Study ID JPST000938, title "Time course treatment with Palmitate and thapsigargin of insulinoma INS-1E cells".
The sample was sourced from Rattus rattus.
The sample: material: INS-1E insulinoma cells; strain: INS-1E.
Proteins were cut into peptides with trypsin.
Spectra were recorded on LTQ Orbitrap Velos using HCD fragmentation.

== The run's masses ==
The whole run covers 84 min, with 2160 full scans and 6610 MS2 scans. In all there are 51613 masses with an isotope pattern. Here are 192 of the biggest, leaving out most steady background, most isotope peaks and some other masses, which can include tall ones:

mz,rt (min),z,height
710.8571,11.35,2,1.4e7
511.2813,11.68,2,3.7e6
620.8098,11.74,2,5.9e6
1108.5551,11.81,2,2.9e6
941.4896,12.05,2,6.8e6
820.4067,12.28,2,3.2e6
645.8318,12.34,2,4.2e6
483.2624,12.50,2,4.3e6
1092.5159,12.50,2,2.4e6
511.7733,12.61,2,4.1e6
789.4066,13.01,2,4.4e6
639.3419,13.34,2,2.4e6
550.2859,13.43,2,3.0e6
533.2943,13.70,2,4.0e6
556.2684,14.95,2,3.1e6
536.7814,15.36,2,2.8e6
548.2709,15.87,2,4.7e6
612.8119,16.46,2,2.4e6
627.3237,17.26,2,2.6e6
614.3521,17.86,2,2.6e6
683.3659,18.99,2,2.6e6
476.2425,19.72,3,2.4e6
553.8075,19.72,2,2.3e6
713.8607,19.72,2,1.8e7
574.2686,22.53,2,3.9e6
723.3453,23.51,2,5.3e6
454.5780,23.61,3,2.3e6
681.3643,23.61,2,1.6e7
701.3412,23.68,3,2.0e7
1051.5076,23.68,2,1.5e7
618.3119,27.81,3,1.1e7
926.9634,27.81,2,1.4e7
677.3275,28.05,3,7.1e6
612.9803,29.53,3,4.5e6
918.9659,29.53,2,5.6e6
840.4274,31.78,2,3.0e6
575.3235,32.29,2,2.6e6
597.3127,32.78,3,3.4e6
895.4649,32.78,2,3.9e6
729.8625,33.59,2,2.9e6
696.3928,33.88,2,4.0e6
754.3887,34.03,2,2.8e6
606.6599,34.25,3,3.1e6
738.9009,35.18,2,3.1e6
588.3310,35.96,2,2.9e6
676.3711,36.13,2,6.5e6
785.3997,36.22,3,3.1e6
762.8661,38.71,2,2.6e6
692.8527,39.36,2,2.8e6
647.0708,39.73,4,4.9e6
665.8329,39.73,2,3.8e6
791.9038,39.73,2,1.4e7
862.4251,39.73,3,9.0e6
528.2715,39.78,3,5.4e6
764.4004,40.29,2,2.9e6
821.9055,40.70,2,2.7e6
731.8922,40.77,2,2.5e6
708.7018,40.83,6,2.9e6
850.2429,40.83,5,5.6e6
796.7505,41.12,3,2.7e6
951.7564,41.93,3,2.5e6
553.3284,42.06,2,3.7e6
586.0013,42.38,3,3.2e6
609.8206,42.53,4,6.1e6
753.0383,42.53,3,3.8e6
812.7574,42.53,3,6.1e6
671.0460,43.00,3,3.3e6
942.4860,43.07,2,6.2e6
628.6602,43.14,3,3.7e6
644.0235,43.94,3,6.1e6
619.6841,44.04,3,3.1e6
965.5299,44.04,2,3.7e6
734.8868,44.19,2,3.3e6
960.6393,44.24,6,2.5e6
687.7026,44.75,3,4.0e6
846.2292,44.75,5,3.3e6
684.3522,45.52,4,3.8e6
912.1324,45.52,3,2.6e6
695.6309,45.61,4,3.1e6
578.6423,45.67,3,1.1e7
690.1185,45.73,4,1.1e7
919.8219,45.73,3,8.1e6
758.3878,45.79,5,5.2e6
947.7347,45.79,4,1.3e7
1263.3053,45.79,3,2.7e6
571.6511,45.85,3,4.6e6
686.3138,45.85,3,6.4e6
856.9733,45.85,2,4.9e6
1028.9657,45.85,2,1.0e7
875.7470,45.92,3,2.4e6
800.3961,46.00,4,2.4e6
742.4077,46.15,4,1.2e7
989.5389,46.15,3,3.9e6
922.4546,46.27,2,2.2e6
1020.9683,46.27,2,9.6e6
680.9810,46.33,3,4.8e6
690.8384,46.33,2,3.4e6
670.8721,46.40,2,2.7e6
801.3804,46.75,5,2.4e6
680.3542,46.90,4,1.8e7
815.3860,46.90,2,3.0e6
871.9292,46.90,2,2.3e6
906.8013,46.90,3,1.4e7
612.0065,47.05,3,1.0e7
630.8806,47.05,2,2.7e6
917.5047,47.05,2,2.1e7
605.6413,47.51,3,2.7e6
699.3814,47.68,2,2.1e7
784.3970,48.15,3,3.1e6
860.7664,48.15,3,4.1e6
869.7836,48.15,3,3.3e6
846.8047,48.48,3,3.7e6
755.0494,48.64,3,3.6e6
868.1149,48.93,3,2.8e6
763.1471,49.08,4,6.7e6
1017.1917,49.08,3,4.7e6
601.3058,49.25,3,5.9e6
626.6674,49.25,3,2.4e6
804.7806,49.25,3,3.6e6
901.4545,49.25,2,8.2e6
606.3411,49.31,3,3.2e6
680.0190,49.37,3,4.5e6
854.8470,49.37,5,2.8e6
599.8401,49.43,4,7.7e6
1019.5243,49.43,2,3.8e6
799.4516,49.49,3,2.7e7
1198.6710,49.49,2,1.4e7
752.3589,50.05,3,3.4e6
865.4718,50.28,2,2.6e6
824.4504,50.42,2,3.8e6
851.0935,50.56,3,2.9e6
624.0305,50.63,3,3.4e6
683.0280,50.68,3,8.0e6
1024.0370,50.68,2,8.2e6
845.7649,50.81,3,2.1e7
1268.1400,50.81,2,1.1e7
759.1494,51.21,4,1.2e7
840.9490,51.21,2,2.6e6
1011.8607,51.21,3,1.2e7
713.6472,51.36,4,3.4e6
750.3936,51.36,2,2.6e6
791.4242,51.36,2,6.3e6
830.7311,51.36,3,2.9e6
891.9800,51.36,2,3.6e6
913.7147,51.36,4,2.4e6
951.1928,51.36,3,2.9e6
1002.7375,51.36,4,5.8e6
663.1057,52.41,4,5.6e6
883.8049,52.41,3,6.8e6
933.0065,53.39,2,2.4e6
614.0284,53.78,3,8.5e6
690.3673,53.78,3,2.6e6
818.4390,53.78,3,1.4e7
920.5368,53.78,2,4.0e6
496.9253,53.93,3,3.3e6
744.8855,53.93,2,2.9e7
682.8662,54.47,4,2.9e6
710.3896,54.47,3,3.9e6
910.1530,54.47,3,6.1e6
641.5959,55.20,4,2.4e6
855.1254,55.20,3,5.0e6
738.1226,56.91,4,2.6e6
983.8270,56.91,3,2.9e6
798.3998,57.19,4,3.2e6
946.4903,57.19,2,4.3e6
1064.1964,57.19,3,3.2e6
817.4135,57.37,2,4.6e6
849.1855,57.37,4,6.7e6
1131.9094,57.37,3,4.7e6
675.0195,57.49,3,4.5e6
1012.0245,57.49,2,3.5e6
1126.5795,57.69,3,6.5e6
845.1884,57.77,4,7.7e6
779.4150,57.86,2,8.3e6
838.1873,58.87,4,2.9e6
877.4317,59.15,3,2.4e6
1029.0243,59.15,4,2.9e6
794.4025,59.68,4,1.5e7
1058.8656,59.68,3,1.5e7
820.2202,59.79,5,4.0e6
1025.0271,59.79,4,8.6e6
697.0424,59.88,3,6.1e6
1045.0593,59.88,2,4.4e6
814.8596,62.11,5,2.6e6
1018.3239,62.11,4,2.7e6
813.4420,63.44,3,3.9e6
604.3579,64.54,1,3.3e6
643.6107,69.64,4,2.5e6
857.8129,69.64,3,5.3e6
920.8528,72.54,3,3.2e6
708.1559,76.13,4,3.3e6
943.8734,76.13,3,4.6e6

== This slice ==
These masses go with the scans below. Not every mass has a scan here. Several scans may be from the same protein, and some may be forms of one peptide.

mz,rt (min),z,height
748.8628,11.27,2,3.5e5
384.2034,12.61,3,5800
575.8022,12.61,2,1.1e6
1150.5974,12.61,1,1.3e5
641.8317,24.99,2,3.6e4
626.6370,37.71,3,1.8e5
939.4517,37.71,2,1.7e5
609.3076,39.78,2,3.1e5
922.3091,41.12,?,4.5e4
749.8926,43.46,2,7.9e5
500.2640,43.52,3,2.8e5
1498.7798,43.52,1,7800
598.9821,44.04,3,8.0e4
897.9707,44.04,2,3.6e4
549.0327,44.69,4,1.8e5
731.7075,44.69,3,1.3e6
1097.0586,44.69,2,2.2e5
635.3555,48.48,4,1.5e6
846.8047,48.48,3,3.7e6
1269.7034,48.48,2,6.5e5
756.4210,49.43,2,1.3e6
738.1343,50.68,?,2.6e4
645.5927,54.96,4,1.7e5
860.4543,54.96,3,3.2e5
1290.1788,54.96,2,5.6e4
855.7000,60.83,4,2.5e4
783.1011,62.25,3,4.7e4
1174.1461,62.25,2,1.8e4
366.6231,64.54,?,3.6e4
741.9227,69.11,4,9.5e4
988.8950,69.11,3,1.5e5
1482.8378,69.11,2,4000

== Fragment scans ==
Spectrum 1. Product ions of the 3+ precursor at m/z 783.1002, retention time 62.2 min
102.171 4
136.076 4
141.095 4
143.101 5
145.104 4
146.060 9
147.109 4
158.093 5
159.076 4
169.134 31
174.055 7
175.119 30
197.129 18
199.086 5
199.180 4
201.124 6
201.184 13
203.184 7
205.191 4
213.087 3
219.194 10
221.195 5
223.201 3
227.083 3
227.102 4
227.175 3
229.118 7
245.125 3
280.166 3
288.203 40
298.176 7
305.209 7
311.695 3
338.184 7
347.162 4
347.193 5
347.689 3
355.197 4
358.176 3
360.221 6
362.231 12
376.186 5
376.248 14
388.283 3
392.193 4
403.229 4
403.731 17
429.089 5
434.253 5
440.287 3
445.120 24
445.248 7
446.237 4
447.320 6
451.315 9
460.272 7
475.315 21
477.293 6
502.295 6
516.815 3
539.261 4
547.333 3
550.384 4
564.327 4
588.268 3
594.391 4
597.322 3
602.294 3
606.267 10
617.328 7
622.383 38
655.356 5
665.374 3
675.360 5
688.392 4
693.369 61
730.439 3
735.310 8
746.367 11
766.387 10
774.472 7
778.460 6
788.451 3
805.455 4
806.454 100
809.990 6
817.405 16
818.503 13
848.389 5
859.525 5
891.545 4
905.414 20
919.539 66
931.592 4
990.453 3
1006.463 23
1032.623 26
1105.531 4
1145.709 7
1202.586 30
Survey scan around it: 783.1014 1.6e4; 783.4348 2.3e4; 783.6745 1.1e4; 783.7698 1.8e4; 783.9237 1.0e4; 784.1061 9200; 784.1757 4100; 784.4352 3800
Assigned peaks:
mz,ion
806.454,b5
919.539,b6
693.369,b4
169.134,internal-PV-CO
175.119,y1
1202.586,y11
1032.623,b7
1006.463,y9
905.414,y8
197.129,internal-PV
376.248,b1
606.267,y5
735.310,y6
1145.709,b8
298.176,internal-PVT
305.209,whole tag
778.460,a5
477.293,b2
201.124,internal-VT
675.360,b4-H2O
848.389,y7
158.093,y1-NH3
1105.531,y10
355.197,internal-PVTG
891.545,a6
564.327,b3
199.180,internal-LI-CO
347.162,y3
159.076,internal-TG
446.237,y4
280.166,internal-PVT-H2O
665.374,a4
788.451,b5-H2O
227.175,internal-LI
597.322,internal-PVTGLE
Likeliest peptide: (+304.21)-ATSELILLPVTGLEC(+57.02)VGDR (confidence 99%)
From: tRNA (34-2'-O)-methyltransferase regulator WDR6 (Wdr6, Q5XFW6, Rattus norvegicus)

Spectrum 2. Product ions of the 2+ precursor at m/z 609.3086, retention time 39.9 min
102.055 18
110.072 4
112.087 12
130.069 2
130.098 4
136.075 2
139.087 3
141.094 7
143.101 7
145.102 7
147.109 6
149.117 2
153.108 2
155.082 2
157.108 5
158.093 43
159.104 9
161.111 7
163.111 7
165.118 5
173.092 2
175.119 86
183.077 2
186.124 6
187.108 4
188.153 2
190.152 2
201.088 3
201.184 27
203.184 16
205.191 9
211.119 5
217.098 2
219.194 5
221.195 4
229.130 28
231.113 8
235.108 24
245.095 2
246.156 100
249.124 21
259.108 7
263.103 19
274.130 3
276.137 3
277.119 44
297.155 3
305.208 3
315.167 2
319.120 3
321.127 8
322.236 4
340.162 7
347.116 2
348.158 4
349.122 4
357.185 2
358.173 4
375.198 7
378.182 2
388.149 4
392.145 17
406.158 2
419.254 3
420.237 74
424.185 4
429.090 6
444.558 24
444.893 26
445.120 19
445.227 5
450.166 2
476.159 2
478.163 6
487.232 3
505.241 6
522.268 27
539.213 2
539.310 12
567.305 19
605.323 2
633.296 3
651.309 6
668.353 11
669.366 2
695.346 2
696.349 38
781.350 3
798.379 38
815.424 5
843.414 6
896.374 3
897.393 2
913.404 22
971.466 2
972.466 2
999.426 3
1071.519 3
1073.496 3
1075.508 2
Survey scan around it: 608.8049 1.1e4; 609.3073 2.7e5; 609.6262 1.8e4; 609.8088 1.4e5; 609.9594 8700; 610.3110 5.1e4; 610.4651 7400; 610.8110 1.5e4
Assigned peaks:
mz,ion
246.156,y2
175.119,y1
420.237,b1
277.119,internal-FE
158.093,y1-NH3
696.349,b3
798.379,y6
229.130,y2-NH3
522.268,y4
249.124,internal-FE-CO
567.305,b2
102.055,imm(E)
539.310,a2
112.087,imm(R-NH3)
668.353,a3
375.198,y3
259.108,internal-FE-H2O
651.309,y5
843.414,b4
505.241,y4-NH3
815.424,a4
157.108,y1-H2O
388.149,internal-EFE-H2O
348.158,internal-FEA
424.185,internal-FEF
358.173,y3-NH3
201.088,internal-EA
633.296,y5-H2O
305.208,whole tag
781.350,y6-NH3
183.077,internal-EA-H2O
669.366,a3 13C
972.466,b5
406.158,internal-EFE
173.092,internal-EA-CO
357.185,y3-H2O
Likeliest peptide: (+304.21)-DFEFEAR (confidence 99%)
From: Zinc finger CCCH type containing 10 (Zc3h10, A0A8I5ZUG4, Rattus norvegicus)

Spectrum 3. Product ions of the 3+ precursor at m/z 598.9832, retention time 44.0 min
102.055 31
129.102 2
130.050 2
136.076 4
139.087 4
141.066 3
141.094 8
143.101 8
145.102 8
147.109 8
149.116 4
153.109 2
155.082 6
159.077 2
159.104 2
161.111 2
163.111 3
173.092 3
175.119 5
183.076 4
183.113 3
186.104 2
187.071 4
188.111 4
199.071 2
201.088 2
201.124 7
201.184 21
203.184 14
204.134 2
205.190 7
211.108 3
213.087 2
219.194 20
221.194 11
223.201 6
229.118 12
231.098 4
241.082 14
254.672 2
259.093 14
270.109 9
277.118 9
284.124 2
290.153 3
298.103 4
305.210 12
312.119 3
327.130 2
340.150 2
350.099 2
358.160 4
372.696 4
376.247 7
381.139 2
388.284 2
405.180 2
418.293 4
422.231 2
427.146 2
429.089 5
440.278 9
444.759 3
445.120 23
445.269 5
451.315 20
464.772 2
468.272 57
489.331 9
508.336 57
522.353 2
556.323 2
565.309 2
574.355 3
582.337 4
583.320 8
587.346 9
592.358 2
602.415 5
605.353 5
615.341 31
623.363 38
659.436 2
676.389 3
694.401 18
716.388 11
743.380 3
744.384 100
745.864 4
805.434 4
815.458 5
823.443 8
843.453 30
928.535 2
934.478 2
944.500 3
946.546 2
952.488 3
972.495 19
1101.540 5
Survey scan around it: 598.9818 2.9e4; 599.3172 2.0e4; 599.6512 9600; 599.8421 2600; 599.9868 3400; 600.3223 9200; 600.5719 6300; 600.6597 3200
Assigned peaks:
mz,ion
744.384,b3
508.336,y2
468.272,b1
623.363,y3
102.055,imm(E)
615.341,b2
843.453,b4
451.315,y1
972.495,b5
694.401,y4
259.093,internal-EE
241.082,internal-EE-H2O
305.210,whole tag
229.118,internal-EV
716.388,a3
587.346,a2
440.278,a1
277.118,internal-FE
823.443,y5
201.124,internal-EV-CO
815.458,a4
1101.540,b6
605.353,y3-H2O
231.098,internal-EE-CO
136.076,imm(Y)
187.071,internal-AD
183.076,internal-EA-H2O
805.434,y5-H2O
358.160,internal-EVE
676.389,y4-H2O
173.092,internal-EA-CO
952.488,y6
211.108,internal-EV-H2O
944.500,a5
254.672,y2(2+)
159.077,internal-AD-CO
201.088,internal-EA
340.150,internal-EVE-H2O
934.478,y6-H2O
Likeliest peptide: (+304.21)-YFEVEEADGK(+304.21) (confidence 99%)
From: Oxygen-dependent coproporphyrinogen-III oxidase, mitochondrial (Cpox, Q3B7D0, Rattus norvegicus)

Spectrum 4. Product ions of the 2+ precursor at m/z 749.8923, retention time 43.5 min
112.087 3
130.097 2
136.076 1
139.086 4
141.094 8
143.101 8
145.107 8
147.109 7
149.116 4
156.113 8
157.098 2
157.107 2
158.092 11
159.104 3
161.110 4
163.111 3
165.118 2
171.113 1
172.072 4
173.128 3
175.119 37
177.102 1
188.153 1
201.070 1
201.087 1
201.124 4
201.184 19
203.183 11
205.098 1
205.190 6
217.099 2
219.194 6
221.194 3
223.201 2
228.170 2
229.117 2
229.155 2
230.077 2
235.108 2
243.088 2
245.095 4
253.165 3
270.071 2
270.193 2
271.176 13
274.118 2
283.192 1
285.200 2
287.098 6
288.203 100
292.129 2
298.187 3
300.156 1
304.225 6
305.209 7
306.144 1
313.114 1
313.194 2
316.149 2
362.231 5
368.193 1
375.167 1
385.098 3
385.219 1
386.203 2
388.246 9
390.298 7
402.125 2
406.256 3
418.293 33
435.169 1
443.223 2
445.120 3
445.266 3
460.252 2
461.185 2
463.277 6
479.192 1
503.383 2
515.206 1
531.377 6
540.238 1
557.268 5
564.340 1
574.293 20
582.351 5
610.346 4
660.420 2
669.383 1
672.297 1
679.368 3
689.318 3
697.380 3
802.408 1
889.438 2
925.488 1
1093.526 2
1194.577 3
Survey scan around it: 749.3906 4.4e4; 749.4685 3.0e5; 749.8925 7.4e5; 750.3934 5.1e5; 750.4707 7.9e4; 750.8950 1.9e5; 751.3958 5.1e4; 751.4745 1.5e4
Assigned peaks:
mz,ion
288.203,y2
175.119,y1
574.293,y5
271.176,y2-NH3
158.092,y1-NH3
305.209,whole tag
463.277,b2
287.098,internal-DNG
557.268,y5-NH3
582.351,a3
201.124,internal-SL
610.346,b3
172.072,internal-NG
445.266,b2-H2O
697.380,b4
173.128,internal-SL-CO
406.256,b1
112.087,imm(R-NH3)
679.368,b4-H2O
689.318,y6
1194.577,b9-NH3
217.099,internal-FS-H2O
889.438,y8
402.125,internal-DNGD
386.203,y3-NH3
292.129,internal-GFS
230.077,internal-DN
1093.526,y10
460.252,y4
235.108,internal-FS
157.107,y1-H2O
316.149,internal-SLD
443.223,y4-NH3
274.118,internal-GFS-H2O
229.117,internal-LD
270.193,y2-H2O
669.383,a4
672.297,y6-NH3
925.488,b6
802.408,y7
205.098,internal-GF
385.219,y3-H2O
177.102,internal-GF-CO
Likeliest peptide: (+304.21)-TGFSLDNGDLR (confidence 99%)
From: NSFL1 cofactor p47 (Nsfl1c, O35987, Rattus norvegicus)

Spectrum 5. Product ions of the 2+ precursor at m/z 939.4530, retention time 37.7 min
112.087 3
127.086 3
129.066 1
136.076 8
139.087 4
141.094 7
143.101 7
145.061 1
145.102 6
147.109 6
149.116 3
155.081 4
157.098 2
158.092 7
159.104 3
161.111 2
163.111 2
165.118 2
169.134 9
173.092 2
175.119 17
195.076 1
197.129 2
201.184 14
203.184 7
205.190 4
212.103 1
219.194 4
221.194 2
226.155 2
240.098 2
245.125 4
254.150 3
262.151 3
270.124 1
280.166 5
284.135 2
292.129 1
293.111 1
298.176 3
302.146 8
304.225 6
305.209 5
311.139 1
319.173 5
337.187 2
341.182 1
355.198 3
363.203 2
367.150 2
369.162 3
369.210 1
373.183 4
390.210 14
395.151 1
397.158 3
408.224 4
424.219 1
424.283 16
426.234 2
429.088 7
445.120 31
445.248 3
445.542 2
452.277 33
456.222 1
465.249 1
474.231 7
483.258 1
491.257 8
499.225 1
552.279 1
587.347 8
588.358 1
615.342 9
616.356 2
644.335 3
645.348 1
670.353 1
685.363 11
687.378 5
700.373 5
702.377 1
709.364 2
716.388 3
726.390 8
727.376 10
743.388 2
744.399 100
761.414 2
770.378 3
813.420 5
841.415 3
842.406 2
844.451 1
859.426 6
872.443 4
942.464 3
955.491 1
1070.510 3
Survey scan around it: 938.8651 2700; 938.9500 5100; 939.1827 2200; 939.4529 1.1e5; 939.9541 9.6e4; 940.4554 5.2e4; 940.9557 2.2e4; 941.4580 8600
Assigned peaks:
mz,ion
452.277,b1
175.119,y1
424.283,a1
390.210,y4
727.376,y8-NH3
169.134,internal-PV-CO
615.342,b2
136.076,imm(Y)
491.257,y5
587.347,a2
302.146,y3-NH3
158.092,y1-NH3
474.231,y5-NH3
859.426,y9
687.378,y7
305.209,whole tag
280.166,internal-PVT-H2O
319.173,y3
872.443,b4
373.183,y4-NH3
155.081,internal-GP
245.125,y2-NH3
298.176,internal-PVT
254.150,internal-GPV
127.086,internal-GP-CO
262.151,y2
942.464,y10-CH4SO
1070.510,y11-CH4SO
716.388,a3
841.415,y9-H2O
355.198,internal-GPVT
112.087,imm(R-NH3)
426.234,internal-PVTAG
173.092,internal-TA
197.129,internal-PV
842.406,y9-NH3
369.210,internal-PVTA
129.066,internal-AG
955.491,b5-CH4SO
844.451,a4
293.111,internal-YE
670.353,y7-NH3
588.358,a2 13C
145.061,internal-GS
Likeliest peptide: (+304.21)-FYEQM(+15.99)N(+0.98)GPVTAGSR (confidence 90%)
From: Elongation factor 1-delta (Eef1d, Q68FR9, Rattus norvegicus)

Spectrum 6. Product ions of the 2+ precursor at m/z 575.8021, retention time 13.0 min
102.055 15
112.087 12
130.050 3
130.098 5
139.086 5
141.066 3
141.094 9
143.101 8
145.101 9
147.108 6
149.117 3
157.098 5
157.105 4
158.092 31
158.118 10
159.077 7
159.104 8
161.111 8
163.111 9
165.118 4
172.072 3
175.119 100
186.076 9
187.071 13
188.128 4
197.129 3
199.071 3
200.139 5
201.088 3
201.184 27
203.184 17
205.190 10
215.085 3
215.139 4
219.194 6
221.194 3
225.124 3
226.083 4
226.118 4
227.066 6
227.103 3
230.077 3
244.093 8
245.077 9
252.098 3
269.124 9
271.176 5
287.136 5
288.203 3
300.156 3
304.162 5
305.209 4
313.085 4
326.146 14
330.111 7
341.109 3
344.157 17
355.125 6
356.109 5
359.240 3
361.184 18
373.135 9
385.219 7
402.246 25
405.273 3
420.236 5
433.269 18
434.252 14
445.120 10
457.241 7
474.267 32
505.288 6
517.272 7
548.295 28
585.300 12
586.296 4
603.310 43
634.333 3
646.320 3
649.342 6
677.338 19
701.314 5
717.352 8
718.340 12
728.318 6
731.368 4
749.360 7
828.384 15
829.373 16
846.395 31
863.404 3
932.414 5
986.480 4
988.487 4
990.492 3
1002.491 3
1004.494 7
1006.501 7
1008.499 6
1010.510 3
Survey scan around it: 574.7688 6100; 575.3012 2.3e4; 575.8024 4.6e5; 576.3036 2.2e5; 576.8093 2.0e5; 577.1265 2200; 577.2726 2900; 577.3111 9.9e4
Assigned peaks:
mz,ion
175.119,y1
603.310,y5
474.267,y4
158.092,y1-NH3
548.295,b2
677.338,b3
433.269,b1
361.184,y3
344.157,y3-NH3
102.055,imm(E)
112.087,imm(R-NH3)
585.300,y5-H2O
718.340,y6
457.241,y4-NH3
649.342,a3
304.162,y2
701.314,y6-NH3
287.136,y2-NH3
157.105,y1-H2O
305.209,whole tag
586.296,y5-H2O 13C
300.156,internal-ELG
405.273,a1
Likeliest peptide: (+304.21)-QDELGER (confidence 99%)
From: Splicing factor 3B subunit 3 (Sf3b3, E9PT66, Rattus norvegicus)

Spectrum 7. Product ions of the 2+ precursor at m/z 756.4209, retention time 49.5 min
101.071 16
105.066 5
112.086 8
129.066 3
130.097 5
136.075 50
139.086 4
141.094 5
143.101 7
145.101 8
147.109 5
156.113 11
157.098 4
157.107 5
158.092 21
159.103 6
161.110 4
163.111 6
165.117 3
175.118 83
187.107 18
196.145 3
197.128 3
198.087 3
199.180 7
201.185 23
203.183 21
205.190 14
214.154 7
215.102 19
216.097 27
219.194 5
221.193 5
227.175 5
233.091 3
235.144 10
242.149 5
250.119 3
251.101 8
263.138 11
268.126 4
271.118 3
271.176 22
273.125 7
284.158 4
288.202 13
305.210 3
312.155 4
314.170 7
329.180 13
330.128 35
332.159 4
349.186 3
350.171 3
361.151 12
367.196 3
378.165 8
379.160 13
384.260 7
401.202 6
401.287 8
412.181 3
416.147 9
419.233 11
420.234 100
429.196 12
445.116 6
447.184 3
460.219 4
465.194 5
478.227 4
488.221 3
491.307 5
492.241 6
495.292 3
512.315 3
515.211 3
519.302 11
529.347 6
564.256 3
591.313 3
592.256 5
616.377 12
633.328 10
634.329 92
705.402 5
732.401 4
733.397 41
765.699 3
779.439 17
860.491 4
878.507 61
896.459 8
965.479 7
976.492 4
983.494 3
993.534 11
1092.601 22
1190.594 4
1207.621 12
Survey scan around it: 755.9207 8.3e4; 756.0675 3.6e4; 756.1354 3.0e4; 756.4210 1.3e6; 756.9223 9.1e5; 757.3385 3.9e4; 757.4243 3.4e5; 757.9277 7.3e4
Assigned peaks:
mz,ion
420.234,b1
634.329,b3
175.118,y1
878.507,y7
136.075,imm(Y)
733.397,b4
216.097,internal-SQ
1092.601,y9
271.176,y2-NH3
158.092,y1-NH3
215.102,internal-VD
187.107,internal-VD-CO
779.439,y6
101.071,imm(Q)
379.160,internal-YSQ
288.202,y2
329.180,internal-SQI
1207.621,b8-NH3
616.377,y5
361.151,internal-YSQ-H2O
519.302,b2
263.138,internal-VY
993.534,y8
235.144,internal-VY-CO
251.101,internal-YS
378.165,internal-DVY
896.459,b5
112.086,imm(R-NH3)
401.287,y3
384.260,y3-NH3
965.479,b6-H2O
314.170,internal-VDV
199.180,internal-IL-CO
214.154,internal-QI-CO
529.347,y4
492.241,internal-YSQI
242.149,internal-QI
227.175,internal-IL
705.402,a4
465.194,internal-DVYS
491.307,a2
157.107,y1-H2O
860.491,y7-H2O
478.227,internal-VYSQ
332.159,internal-VYS-H2O
983.494,b6
350.171,internal-VYS
512.315,y4-NH3
233.091,internal-YS-H2O
305.210,whole tag
198.087,internal-SQ-H2O
Likeliest peptide: (+304.21)-DVDVYSQILR (confidence 99%)
From: Nuclear pore complex protein Nup85 (Nup85, Q4QQS8, Rattus norvegicus)

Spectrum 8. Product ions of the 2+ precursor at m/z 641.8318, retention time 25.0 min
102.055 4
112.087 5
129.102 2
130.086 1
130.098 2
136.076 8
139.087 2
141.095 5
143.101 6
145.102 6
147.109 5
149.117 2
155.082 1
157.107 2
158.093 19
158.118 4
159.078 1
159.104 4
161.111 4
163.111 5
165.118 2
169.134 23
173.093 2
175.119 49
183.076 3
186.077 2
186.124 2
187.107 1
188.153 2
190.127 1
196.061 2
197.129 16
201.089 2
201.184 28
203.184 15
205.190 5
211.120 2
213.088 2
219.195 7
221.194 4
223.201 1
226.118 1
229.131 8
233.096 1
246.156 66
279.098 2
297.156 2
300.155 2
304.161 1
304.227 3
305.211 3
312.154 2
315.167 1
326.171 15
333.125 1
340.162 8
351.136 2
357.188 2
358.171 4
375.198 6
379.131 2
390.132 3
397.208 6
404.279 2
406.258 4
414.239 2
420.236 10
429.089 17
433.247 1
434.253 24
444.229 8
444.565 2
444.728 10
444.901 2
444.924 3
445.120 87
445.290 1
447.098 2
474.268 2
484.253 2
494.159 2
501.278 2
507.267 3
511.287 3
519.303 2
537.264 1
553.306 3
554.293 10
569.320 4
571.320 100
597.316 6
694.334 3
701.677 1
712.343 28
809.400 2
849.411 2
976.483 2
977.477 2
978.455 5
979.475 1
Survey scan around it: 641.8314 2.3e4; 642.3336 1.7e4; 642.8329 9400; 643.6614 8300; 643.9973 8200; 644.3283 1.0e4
Assigned peaks:
mz,ion
571.320,y5
246.156,y2
175.119,y1
712.343,b3
434.253,b1
169.134,internal-PV-CO
158.093,y1-NH3
197.129,internal-PV
326.171,internal-PVE
554.293,y5-NH3
229.131,y2-NH3
136.076,imm(Y)
375.198,y3
597.316,b2
397.208,internal-PVEA
112.087,imm(R-NH3)
102.055,imm(E)
569.320,a2
406.258,a1
358.171,y3-NH3
553.306,y5-H2O
305.211,whole tag
183.076,internal-EA-H2O
694.334,b3-H2O
157.107,y1-H2O
279.098,internal-YD
213.088,internal-DP
849.411,y7
173.093,internal-EA-CO
357.188,y3-H2O
474.268,y4
201.089,internal-EA
809.400,b4
312.154,internal-DPV
300.155,internal-VEA
Likeliest peptide: (+304.21)-EYDPVEAR (confidence 99%)
From: Microtubule-associated protein RP/EB family member 2 (Mapre2, Q3B8Q0, Rattus norvegicus)

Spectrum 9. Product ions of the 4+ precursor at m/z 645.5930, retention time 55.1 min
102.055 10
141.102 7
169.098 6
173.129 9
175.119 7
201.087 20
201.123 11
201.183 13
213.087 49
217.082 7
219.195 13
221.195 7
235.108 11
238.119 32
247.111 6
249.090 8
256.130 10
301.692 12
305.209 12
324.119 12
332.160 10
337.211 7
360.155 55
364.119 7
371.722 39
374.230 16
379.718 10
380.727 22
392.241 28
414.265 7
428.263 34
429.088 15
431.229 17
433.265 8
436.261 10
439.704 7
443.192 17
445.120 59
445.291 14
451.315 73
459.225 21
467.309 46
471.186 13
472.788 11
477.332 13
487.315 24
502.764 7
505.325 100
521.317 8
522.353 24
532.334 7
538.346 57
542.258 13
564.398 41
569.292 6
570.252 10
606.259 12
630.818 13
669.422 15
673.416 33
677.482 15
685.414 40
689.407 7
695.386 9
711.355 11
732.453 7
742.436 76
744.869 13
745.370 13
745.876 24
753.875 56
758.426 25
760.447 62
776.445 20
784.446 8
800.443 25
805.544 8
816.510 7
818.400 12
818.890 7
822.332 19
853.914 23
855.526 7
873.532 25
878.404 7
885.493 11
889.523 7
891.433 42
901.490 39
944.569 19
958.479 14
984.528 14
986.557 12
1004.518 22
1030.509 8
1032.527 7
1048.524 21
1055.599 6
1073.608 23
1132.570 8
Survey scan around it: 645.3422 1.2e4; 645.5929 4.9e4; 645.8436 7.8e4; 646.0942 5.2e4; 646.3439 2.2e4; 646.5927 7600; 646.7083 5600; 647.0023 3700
Assigned peaks:
mz,ion
505.325,b2
742.436,b5-H2O
451.315,y1
760.447,b5
753.875,y10(2+)
360.155,internal-PDF
673.416,b4
238.119,internal-PAS-H2O
392.241,b1
873.532,b6
487.315,b2-H2O
522.353,y2
853.914,y12(2+)
1073.608,b8
1048.524,y6
459.225,internal-PDFV
944.569,b7
669.422,y3
477.332,a2
745.370,y10-H2O(2+) 13C
744.869,y10-H2O(2+)
818.400,y11(2+)
305.209,whole tag
885.493,y5
102.055,imm(E)
256.130,internal-PAS
784.446,y4
1030.509,y6-H2O
818.890,y11(2+) 13C
855.526,b6-H2O
732.453,a5
1055.599,b8-H2O
569.292,internal-PASLAE
Likeliest peptide: (+304.21)-SLPASLAEPDFVM(+31.99)TDFAK(+304.21) (confidence 90%)
From: Ubiquitin-like modifier-activating enzyme 1 (Uba1, Q5U300, Rattus norvegicus)

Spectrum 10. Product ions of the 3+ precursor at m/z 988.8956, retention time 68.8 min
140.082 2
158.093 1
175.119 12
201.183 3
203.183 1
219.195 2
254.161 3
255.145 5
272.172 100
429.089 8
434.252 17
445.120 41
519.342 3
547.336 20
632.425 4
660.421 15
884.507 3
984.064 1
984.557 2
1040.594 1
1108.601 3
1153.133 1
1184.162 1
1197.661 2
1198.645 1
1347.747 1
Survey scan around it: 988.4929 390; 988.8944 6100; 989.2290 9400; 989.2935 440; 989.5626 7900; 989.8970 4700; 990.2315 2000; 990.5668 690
Assigned peaks:
mz,ion
272.172,y2
547.336,b2
434.252,b1
660.421,b3
175.119,y1
255.145,y2-NH3
632.425,a3
519.342,a2
254.161,y2-H2O
1108.601,y11-H2O
884.507,b13(2+)
984.557,b15(2+) 13C
1197.661,y12
158.093,y1-NH3
984.064,b15(2+)
1198.645,y12 13C
1040.594,b16(2+)
1153.133,y22(2+)
Likeliest peptide: (+304.21)-ELIPAEEALRLLDAQLATGGIVDPR (confidence 90%)
From: Plectin (Plec, P30427, Rattus norvegicus)

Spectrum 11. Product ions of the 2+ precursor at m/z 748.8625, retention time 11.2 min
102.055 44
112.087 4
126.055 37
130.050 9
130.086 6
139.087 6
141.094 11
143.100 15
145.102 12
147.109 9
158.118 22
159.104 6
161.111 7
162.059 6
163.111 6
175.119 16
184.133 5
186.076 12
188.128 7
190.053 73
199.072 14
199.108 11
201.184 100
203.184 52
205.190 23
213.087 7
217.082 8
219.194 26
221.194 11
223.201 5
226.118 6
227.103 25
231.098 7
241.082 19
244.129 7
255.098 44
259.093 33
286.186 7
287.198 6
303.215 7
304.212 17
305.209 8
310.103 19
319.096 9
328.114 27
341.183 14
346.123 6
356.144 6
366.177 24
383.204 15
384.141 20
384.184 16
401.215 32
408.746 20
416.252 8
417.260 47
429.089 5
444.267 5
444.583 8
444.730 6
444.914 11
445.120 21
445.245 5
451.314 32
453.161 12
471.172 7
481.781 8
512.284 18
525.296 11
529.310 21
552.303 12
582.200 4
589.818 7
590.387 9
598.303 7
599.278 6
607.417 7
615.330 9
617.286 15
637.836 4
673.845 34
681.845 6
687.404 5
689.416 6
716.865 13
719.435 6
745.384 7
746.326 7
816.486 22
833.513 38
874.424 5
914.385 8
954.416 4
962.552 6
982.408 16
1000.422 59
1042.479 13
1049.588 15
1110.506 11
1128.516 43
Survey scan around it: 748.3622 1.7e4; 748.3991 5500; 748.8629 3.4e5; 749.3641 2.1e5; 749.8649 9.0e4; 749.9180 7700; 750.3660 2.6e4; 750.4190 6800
Assigned peaks:
mz,ion
190.053,b1
417.260,y4(2+)
255.098,b2-CH4SO
102.055,imm(E)
833.513,y4
451.314,y1
816.486,y4-NH3
384.141,b3-CH4SO
408.746,y4-NH3(2+)
982.408,b8-CH4SO
1049.588,y6
716.865,precursor-CH4SO(2+)
525.296,y6(2+)
590.387,y2-NH3
319.096,b2
481.781,y5(2+)
305.209,whole tag
471.172,b4-CH4SO
589.818,y7(2+)
607.417,y2
162.059,a1
962.552,y5
719.435,y3-NH3
112.087,imm(R-NH3)
Likeliest peptide: (+42.01)-M(+15.99)EESEPERK(+304.21) (confidence 99%)
From: Probable ATP-dependent RNA helicase DDX41 (Ddx41, A6KAR2, Rattus norvegicus)

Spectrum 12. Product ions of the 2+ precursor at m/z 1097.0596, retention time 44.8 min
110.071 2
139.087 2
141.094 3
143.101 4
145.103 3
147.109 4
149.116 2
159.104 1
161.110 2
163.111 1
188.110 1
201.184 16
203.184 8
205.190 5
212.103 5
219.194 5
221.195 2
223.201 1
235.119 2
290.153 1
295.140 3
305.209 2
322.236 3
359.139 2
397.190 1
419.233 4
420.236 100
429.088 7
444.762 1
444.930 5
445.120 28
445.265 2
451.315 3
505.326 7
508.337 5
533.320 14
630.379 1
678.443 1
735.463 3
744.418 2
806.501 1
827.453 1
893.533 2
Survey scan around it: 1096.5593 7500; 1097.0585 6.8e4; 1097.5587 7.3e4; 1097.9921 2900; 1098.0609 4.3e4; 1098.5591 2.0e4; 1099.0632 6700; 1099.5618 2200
Assigned peaks:
mz,ion
420.236,b1
533.320,b2
505.326,a2
212.103,internal-PN
508.337,y2
451.315,y1
735.463,y5
359.139,internal-PNM(+15.99)
744.418,b4
305.209,whole tag
893.533,y7
678.443,y4
806.501,y6
827.453,b5-CH4SO
630.379,b3
Likeliest peptide: (+304.21)-DIPNM(+15.99)FM(+15.99)DSAGGLGK(+304.21) (confidence 99%)
From: Erlin-2 (Erlin2, B5DEH2, Rattus norvegicus)

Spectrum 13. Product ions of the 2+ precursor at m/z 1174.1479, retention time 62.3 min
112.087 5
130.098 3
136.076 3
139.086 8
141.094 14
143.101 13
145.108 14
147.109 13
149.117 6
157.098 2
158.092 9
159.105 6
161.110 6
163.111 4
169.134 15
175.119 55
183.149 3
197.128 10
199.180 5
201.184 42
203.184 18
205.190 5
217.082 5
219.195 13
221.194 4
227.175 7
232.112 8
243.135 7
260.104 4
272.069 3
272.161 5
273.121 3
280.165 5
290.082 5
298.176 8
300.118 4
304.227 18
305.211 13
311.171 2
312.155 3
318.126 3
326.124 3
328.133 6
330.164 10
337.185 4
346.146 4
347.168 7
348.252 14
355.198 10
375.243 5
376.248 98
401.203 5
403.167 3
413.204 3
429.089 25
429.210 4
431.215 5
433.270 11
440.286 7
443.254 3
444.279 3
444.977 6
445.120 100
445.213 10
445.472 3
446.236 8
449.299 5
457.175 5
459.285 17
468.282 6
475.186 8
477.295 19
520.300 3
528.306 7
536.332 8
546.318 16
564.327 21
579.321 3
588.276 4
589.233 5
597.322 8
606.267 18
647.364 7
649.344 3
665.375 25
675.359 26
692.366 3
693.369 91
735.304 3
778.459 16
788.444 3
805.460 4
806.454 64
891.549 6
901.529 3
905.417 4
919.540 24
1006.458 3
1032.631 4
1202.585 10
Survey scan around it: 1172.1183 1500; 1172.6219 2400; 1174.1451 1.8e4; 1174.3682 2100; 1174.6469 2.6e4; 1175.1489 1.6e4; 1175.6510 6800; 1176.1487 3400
Same neutral mass as scan 1, in a different charge state and at about the same time. Shared peaks include that scan's y1, y3, y4, y5, y6, y8, y9 and y11.
Assigned peaks:
mz,ion
376.248,b1
693.369,b4
806.454,b5
175.119,y1
675.359,b4-H2O
665.375,a4
919.540,b6
564.327,b3
477.295,b2
606.267,y5
459.285,b2-H2O
546.318,b3-H2O
778.459,a5
169.134,internal-PV-CO
348.252,a1
305.211,whole tag
355.198,internal-PVTG
330.164,internal-SEL
197.128,internal-PV
1202.585,y11
158.092,y1-NH3
232.112,internal-C(+57.02)V-CO
298.176,internal-PVT
597.322,internal-PVTGLE
446.236,y4
536.332,a3
227.175,internal-LI
347.168,y3
243.135,internal-EL
468.282,internal-PVTGL
891.549,a6
431.215,internal-TSEL
449.299,a2
290.082,internal-EC(+57.02)
217.082,internal-SE
112.087,imm(R-NH3)
280.165,internal-PVT-H2O
199.180,internal-LI-CO
589.233,y5-NH3
401.203,internal-TGLE
272.161,internal-TGL
1032.631,b7
429.210,y4-NH3
300.118,internal-TSE-H2O
905.417,y8
260.104,internal-C(+57.02)V
443.254,internal-SELI
318.126,internal-TSE
788.444,b5-H2O
272.069,internal-EC(+57.02)-H2O
273.121,y2-NH3
403.167,internal-LEC(+57.02)
1006.458,y9
901.529,b6-H2O
735.304,y6
312.155,internal-SEL-H2O
649.344,y12-H2O(2+)
157.098,internal-VG
Likeliest peptide: (+304.21)-ATSELILLPVTGLEC(+57.02)VGDR (confidence 99%)
From: tRNA (34-2'-O)-methyltransferase regulator WDR6 (Wdr6, Q5XFW6, Rattus norvegicus)

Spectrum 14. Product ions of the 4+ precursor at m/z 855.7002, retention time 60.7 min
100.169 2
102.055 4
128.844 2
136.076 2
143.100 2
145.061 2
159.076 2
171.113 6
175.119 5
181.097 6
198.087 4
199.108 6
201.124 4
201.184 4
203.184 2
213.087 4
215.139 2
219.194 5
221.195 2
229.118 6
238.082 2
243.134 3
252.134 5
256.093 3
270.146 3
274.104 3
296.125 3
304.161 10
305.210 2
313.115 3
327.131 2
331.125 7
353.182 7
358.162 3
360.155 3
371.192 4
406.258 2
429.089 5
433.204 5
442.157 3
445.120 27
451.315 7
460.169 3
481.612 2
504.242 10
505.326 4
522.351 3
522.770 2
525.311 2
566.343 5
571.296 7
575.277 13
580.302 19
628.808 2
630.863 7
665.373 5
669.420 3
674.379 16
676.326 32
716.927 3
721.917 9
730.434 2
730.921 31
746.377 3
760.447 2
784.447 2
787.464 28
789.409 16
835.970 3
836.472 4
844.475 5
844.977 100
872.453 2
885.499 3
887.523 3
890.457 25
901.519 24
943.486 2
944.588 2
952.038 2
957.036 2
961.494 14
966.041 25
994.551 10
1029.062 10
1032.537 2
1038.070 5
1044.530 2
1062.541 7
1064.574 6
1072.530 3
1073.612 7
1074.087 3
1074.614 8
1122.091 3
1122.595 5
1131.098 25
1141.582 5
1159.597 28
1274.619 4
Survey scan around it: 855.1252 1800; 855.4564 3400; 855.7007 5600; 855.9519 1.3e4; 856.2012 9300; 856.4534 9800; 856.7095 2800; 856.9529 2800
Assigned peaks:
mz,ion
844.977,b12(2+)
676.326,y6
730.921,b10(2+)
787.464,b11(2+)
1159.597,y11
1131.098,b18(2+)
966.041,b14(2+)
890.457,y8
901.519,b13(2+)
580.302,y11(2+)
789.409,y7
674.379,b9(2+)
961.494,y9
575.277,y5
504.242,y4
1029.062,b16-H2O(2+)
304.161,y2
994.551,b15(2+)
721.917,b10-H2O(2+)
331.125,internal-GSAD
571.296,y11-H2O(2+)
630.863,b8(2+)
353.182,internal-IQE-H2O
1062.541,y10
199.108,internal-PT
229.118,internal-ID
181.097,internal-PT-H2O
171.113,internal-PT-CO
1064.574,b17-H2O(2+)
1141.582,y11-H2O
252.134,internal-PTA-H2O
665.373,b9-H2O(2+)
433.204,y3
175.119,y1
1038.070,b16(2+)
1122.595,b18-NH3(2+)
566.343,b7(2+)
1274.619,y12
213.087,internal-DP
201.124,internal-SL
371.192,internal-IQE
102.055,imm(E)
836.472,b12-NH3(2+)
274.104,internal-EGS
835.970,b12-H2O(2+)
243.134,internal-LE
358.162,internal-DLE
256.093,internal-EGS-H2O
1122.091,b18-H2O(2+)
270.146,internal-PTA
145.061,internal-GS
305.210,whole tag
159.076,internal-SA
943.486,y9-H2O
406.258,b1
1044.530,y10-H2O
522.770,y10-H2O(2+)
957.036,b14-H2O(2+)
215.139,internal-TL
872.453,y8-H2O
628.808,y12-H2O(2+)
Likeliest peptide: (+304.21)-TTLNRIQESLIDLEGSADPTATLTAAEER (confidence 99%)
From: Syndetin (Vps50, F1LSG8, Rattus norvegicus)

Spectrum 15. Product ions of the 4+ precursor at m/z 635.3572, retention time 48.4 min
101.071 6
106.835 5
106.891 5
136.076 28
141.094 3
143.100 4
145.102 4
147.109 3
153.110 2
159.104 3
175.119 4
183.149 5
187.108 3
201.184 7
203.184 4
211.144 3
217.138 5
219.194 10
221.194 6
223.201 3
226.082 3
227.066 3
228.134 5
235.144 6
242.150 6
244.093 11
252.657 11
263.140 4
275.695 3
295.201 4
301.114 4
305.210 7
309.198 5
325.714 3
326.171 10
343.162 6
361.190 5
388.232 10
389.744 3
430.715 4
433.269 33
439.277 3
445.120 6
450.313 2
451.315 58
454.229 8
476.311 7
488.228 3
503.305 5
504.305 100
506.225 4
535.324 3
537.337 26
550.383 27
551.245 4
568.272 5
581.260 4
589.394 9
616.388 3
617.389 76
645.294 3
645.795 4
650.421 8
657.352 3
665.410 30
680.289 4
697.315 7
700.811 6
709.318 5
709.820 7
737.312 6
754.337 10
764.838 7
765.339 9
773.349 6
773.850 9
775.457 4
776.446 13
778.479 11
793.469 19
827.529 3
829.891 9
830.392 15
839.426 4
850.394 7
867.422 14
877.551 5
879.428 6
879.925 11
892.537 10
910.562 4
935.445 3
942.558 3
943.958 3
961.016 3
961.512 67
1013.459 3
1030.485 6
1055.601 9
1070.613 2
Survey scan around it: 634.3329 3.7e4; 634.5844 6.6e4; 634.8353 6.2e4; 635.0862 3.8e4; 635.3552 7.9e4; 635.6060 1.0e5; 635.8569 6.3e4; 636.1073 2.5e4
Assigned peaks:
mz,ion
504.305,b2
617.389,b3
961.512,y14(2+)
451.315,y1
433.269,b1
665.410,y3
136.076,imm(Y)
550.383,y2
793.469,y4
776.446,y4-NH3
244.093,internal-DQ
326.171,internal-PLD
892.537,y5
388.232,y4-H2O(2+)
589.394,a3
1055.601,y6
454.229,internal-PLDQ
697.315,internal-PLDQNE
305.210,whole tag
476.311,a2
235.144,internal-YV-CO
101.071,imm(Q)
343.162,internal-VQD
183.149,internal-IP-CO
568.272,internal-PLDQN
228.134,internal-VQ
775.457,y4-H2O
263.140,internal-YV
301.114,internal-NEG
506.225,internal-YVQD
827.529,b5
942.558,b6
211.144,internal-IP
275.695,y2(2+)
1070.613,b7
Likeliest peptide: (+304.21)-QAIPLDQNEGIYVQDVK(+304.21) (confidence 99%)
From: Major vault protein (Mvp, Q62667, Rattus norvegicus)

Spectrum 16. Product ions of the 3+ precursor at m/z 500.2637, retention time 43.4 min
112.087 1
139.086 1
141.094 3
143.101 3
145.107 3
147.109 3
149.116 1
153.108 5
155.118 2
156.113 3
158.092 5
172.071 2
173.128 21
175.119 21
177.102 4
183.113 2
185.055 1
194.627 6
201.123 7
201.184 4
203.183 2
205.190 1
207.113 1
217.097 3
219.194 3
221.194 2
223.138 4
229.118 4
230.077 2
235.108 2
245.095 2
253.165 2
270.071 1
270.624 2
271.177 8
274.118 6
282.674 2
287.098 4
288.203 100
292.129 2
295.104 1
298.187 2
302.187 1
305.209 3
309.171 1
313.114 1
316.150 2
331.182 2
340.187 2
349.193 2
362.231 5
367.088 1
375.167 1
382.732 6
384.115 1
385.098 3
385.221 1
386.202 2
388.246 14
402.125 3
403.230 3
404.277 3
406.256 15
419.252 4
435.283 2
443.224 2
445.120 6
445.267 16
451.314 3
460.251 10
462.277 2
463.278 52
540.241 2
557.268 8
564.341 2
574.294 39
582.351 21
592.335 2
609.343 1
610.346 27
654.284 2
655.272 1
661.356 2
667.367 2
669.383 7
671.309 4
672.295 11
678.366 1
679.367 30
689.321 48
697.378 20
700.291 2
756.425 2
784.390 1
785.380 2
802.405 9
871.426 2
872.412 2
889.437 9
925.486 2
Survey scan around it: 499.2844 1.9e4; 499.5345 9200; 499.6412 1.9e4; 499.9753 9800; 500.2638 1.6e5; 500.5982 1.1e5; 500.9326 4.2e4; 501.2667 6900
The same neutral mass as scan 4, at another charge and at about the same time. The peaks in common include that scan's b6, y1, y2, y4, y5, y6, y7 and y8.
Assigned peaks:
mz,ion
288.203,y2
463.278,b2
689.321,y6
574.294,y5
679.367,b4-H2O
610.346,b3
582.351,a3
173.128,internal-SL-CO
175.119,y1
697.378,b4
445.267,b2-H2O
406.256,b1
672.295,y6-NH3
460.251,y4
802.405,y7
889.437,y8
557.268,y5-NH3
271.177,y2-NH3
201.123,internal-SL
669.383,a4
274.118,internal-GFS-H2O
158.092,y1-NH3
229.118,internal-LD
671.309,y6-H2O
287.098,internal-DNG
403.230,y3
305.209,whole tag
402.125,internal-DNGD
217.097,internal-FS-H2O
872.412,y8-NH3
235.108,internal-FS
316.150,internal-SLD
230.077,internal-DN
435.283,a2
592.335,b3-H2O
292.129,internal-GFS
785.380,y7-NH3
183.113,internal-SL-H2O
172.071,internal-NG
871.426,y8-H2O
925.486,b6
386.202,y3-NH3
443.224,y4-NH3
207.113,internal-FS-CO
112.087,imm(R-NH3)
784.390,y7-H2O
385.221,y3-H2O
Likeliest peptide: (+304.21)-TGFSLDNGDLR (confidence 99%)
From: NSFL1 cofactor p47 (Nsfl1c, O35987, Rattus norvegicus)

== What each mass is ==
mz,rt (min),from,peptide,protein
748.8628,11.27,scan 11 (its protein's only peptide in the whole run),(+42.01)-M(+15.99)EESEPERK(+304.21),Ddx41 (rests on one peptide)
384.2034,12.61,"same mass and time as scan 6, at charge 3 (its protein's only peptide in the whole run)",(+304.21)-QDELGER,Sf3b3 (rests on one peptide)
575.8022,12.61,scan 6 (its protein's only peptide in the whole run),(+304.21)-QDELGER,Sf3b3 (rests on one peptide)
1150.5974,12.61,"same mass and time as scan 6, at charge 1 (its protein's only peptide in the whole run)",(+304.21)-QDELGER,Sf3b3 (rests on one peptide)
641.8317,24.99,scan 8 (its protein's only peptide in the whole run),(+304.21)-EYDPVEAR,Mapre2 (rests on one peptide)
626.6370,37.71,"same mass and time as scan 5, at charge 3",(+304.21)-FYEQM(+15.99)N(+0.98)GPVTAGSR,Eef1d
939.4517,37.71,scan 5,(+304.21)-FYEQM(+15.99)N(+0.98)GPVTAGSR,Eef1d
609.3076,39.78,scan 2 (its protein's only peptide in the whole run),(+304.21)-DFEFEAR,Zc3h10 (rests on one peptide)
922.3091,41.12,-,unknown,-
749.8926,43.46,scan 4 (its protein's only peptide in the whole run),(+304.21)-TGFSLDNGDLR,Nsfl1c (rests on one peptide)
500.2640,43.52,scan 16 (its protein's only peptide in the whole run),(+304.21)-TGFSLDNGDLR,Nsfl1c (rests on one peptide)
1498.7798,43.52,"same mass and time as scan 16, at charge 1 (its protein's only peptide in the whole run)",(+304.21)-TGFSLDNGDLR,Nsfl1c (rests on one peptide)
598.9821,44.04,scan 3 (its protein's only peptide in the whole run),(+304.21)-YFEVEEADGK(+304.21),Cpox (rests on one peptide)
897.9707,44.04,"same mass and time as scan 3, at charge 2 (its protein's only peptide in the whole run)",(+304.21)-YFEVEEADGK(+304.21),Cpox (rests on one peptide)
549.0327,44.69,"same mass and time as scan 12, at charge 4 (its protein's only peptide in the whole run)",(+304.21)-DIPNM(+15.99)FM(+15.99)DSAGGLGK(+304.21),Erlin2 (rests on one peptide)
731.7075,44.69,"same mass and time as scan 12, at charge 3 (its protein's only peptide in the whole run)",(+304.21)-DIPNM(+15.99)FM(+15.99)DSAGGLGK(+304.21),Erlin2 (rests on one peptide)
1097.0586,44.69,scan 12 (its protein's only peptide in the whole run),(+304.21)-DIPNM(+15.99)FM(+15.99)DSAGGLGK(+304.21),Erlin2 (rests on one peptide)
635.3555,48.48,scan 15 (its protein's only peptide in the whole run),(+304.21)-QAIPLDQNEGIYVQDVK(+304.21),Mvp (rests on one peptide)
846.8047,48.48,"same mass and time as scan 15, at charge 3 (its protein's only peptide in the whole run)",(+304.21)-QAIPLDQNEGIYVQDVK(+304.21),Mvp (rests on one peptide)
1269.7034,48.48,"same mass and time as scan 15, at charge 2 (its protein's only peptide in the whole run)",(+304.21)-QAIPLDQNEGIYVQDVK(+304.21),Mvp (rests on one peptide)
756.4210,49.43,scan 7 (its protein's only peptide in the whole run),(+304.21)-DVDVYSQILR,Nup85 (rests on one peptide)
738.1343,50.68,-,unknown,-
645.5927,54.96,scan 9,(+304.21)-SLPASLAEPDFVM(+31.99)TDFAK(+304.21),Uba1
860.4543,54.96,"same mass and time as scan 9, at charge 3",(+304.21)-SLPASLAEPDFVM(+31.99)TDFAK(+304.21),Uba1
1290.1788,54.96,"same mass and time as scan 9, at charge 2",(+304.21)-SLPASLAEPDFVM(+31.99)TDFAK(+304.21),Uba1
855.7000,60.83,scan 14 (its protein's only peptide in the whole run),(+304.21)-TTLNRIQESLIDLEGSADPTATLTAAEER,Vps50 (rests on one peptide)
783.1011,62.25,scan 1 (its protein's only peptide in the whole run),(+304.21)-ATSELILLPVTGLEC(+57.02)VGDR,Wdr6 (rests on one peptide)
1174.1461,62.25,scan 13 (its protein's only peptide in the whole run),(+304.21)-ATSELILLPVTGLEC(+57.02)VGDR,Wdr6 (rests on one peptide)
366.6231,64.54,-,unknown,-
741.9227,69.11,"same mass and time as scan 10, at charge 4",(+304.21)-ELIPAEEALRLLDAQLATGGIVDPR,Plec
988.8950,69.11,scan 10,(+304.21)-ELIPAEEALRLLDAQLATGGIVDPR,Plec
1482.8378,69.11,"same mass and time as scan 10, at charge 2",(+304.21)-ELIPAEEALRLLDAQLATGGIVDPR,Plec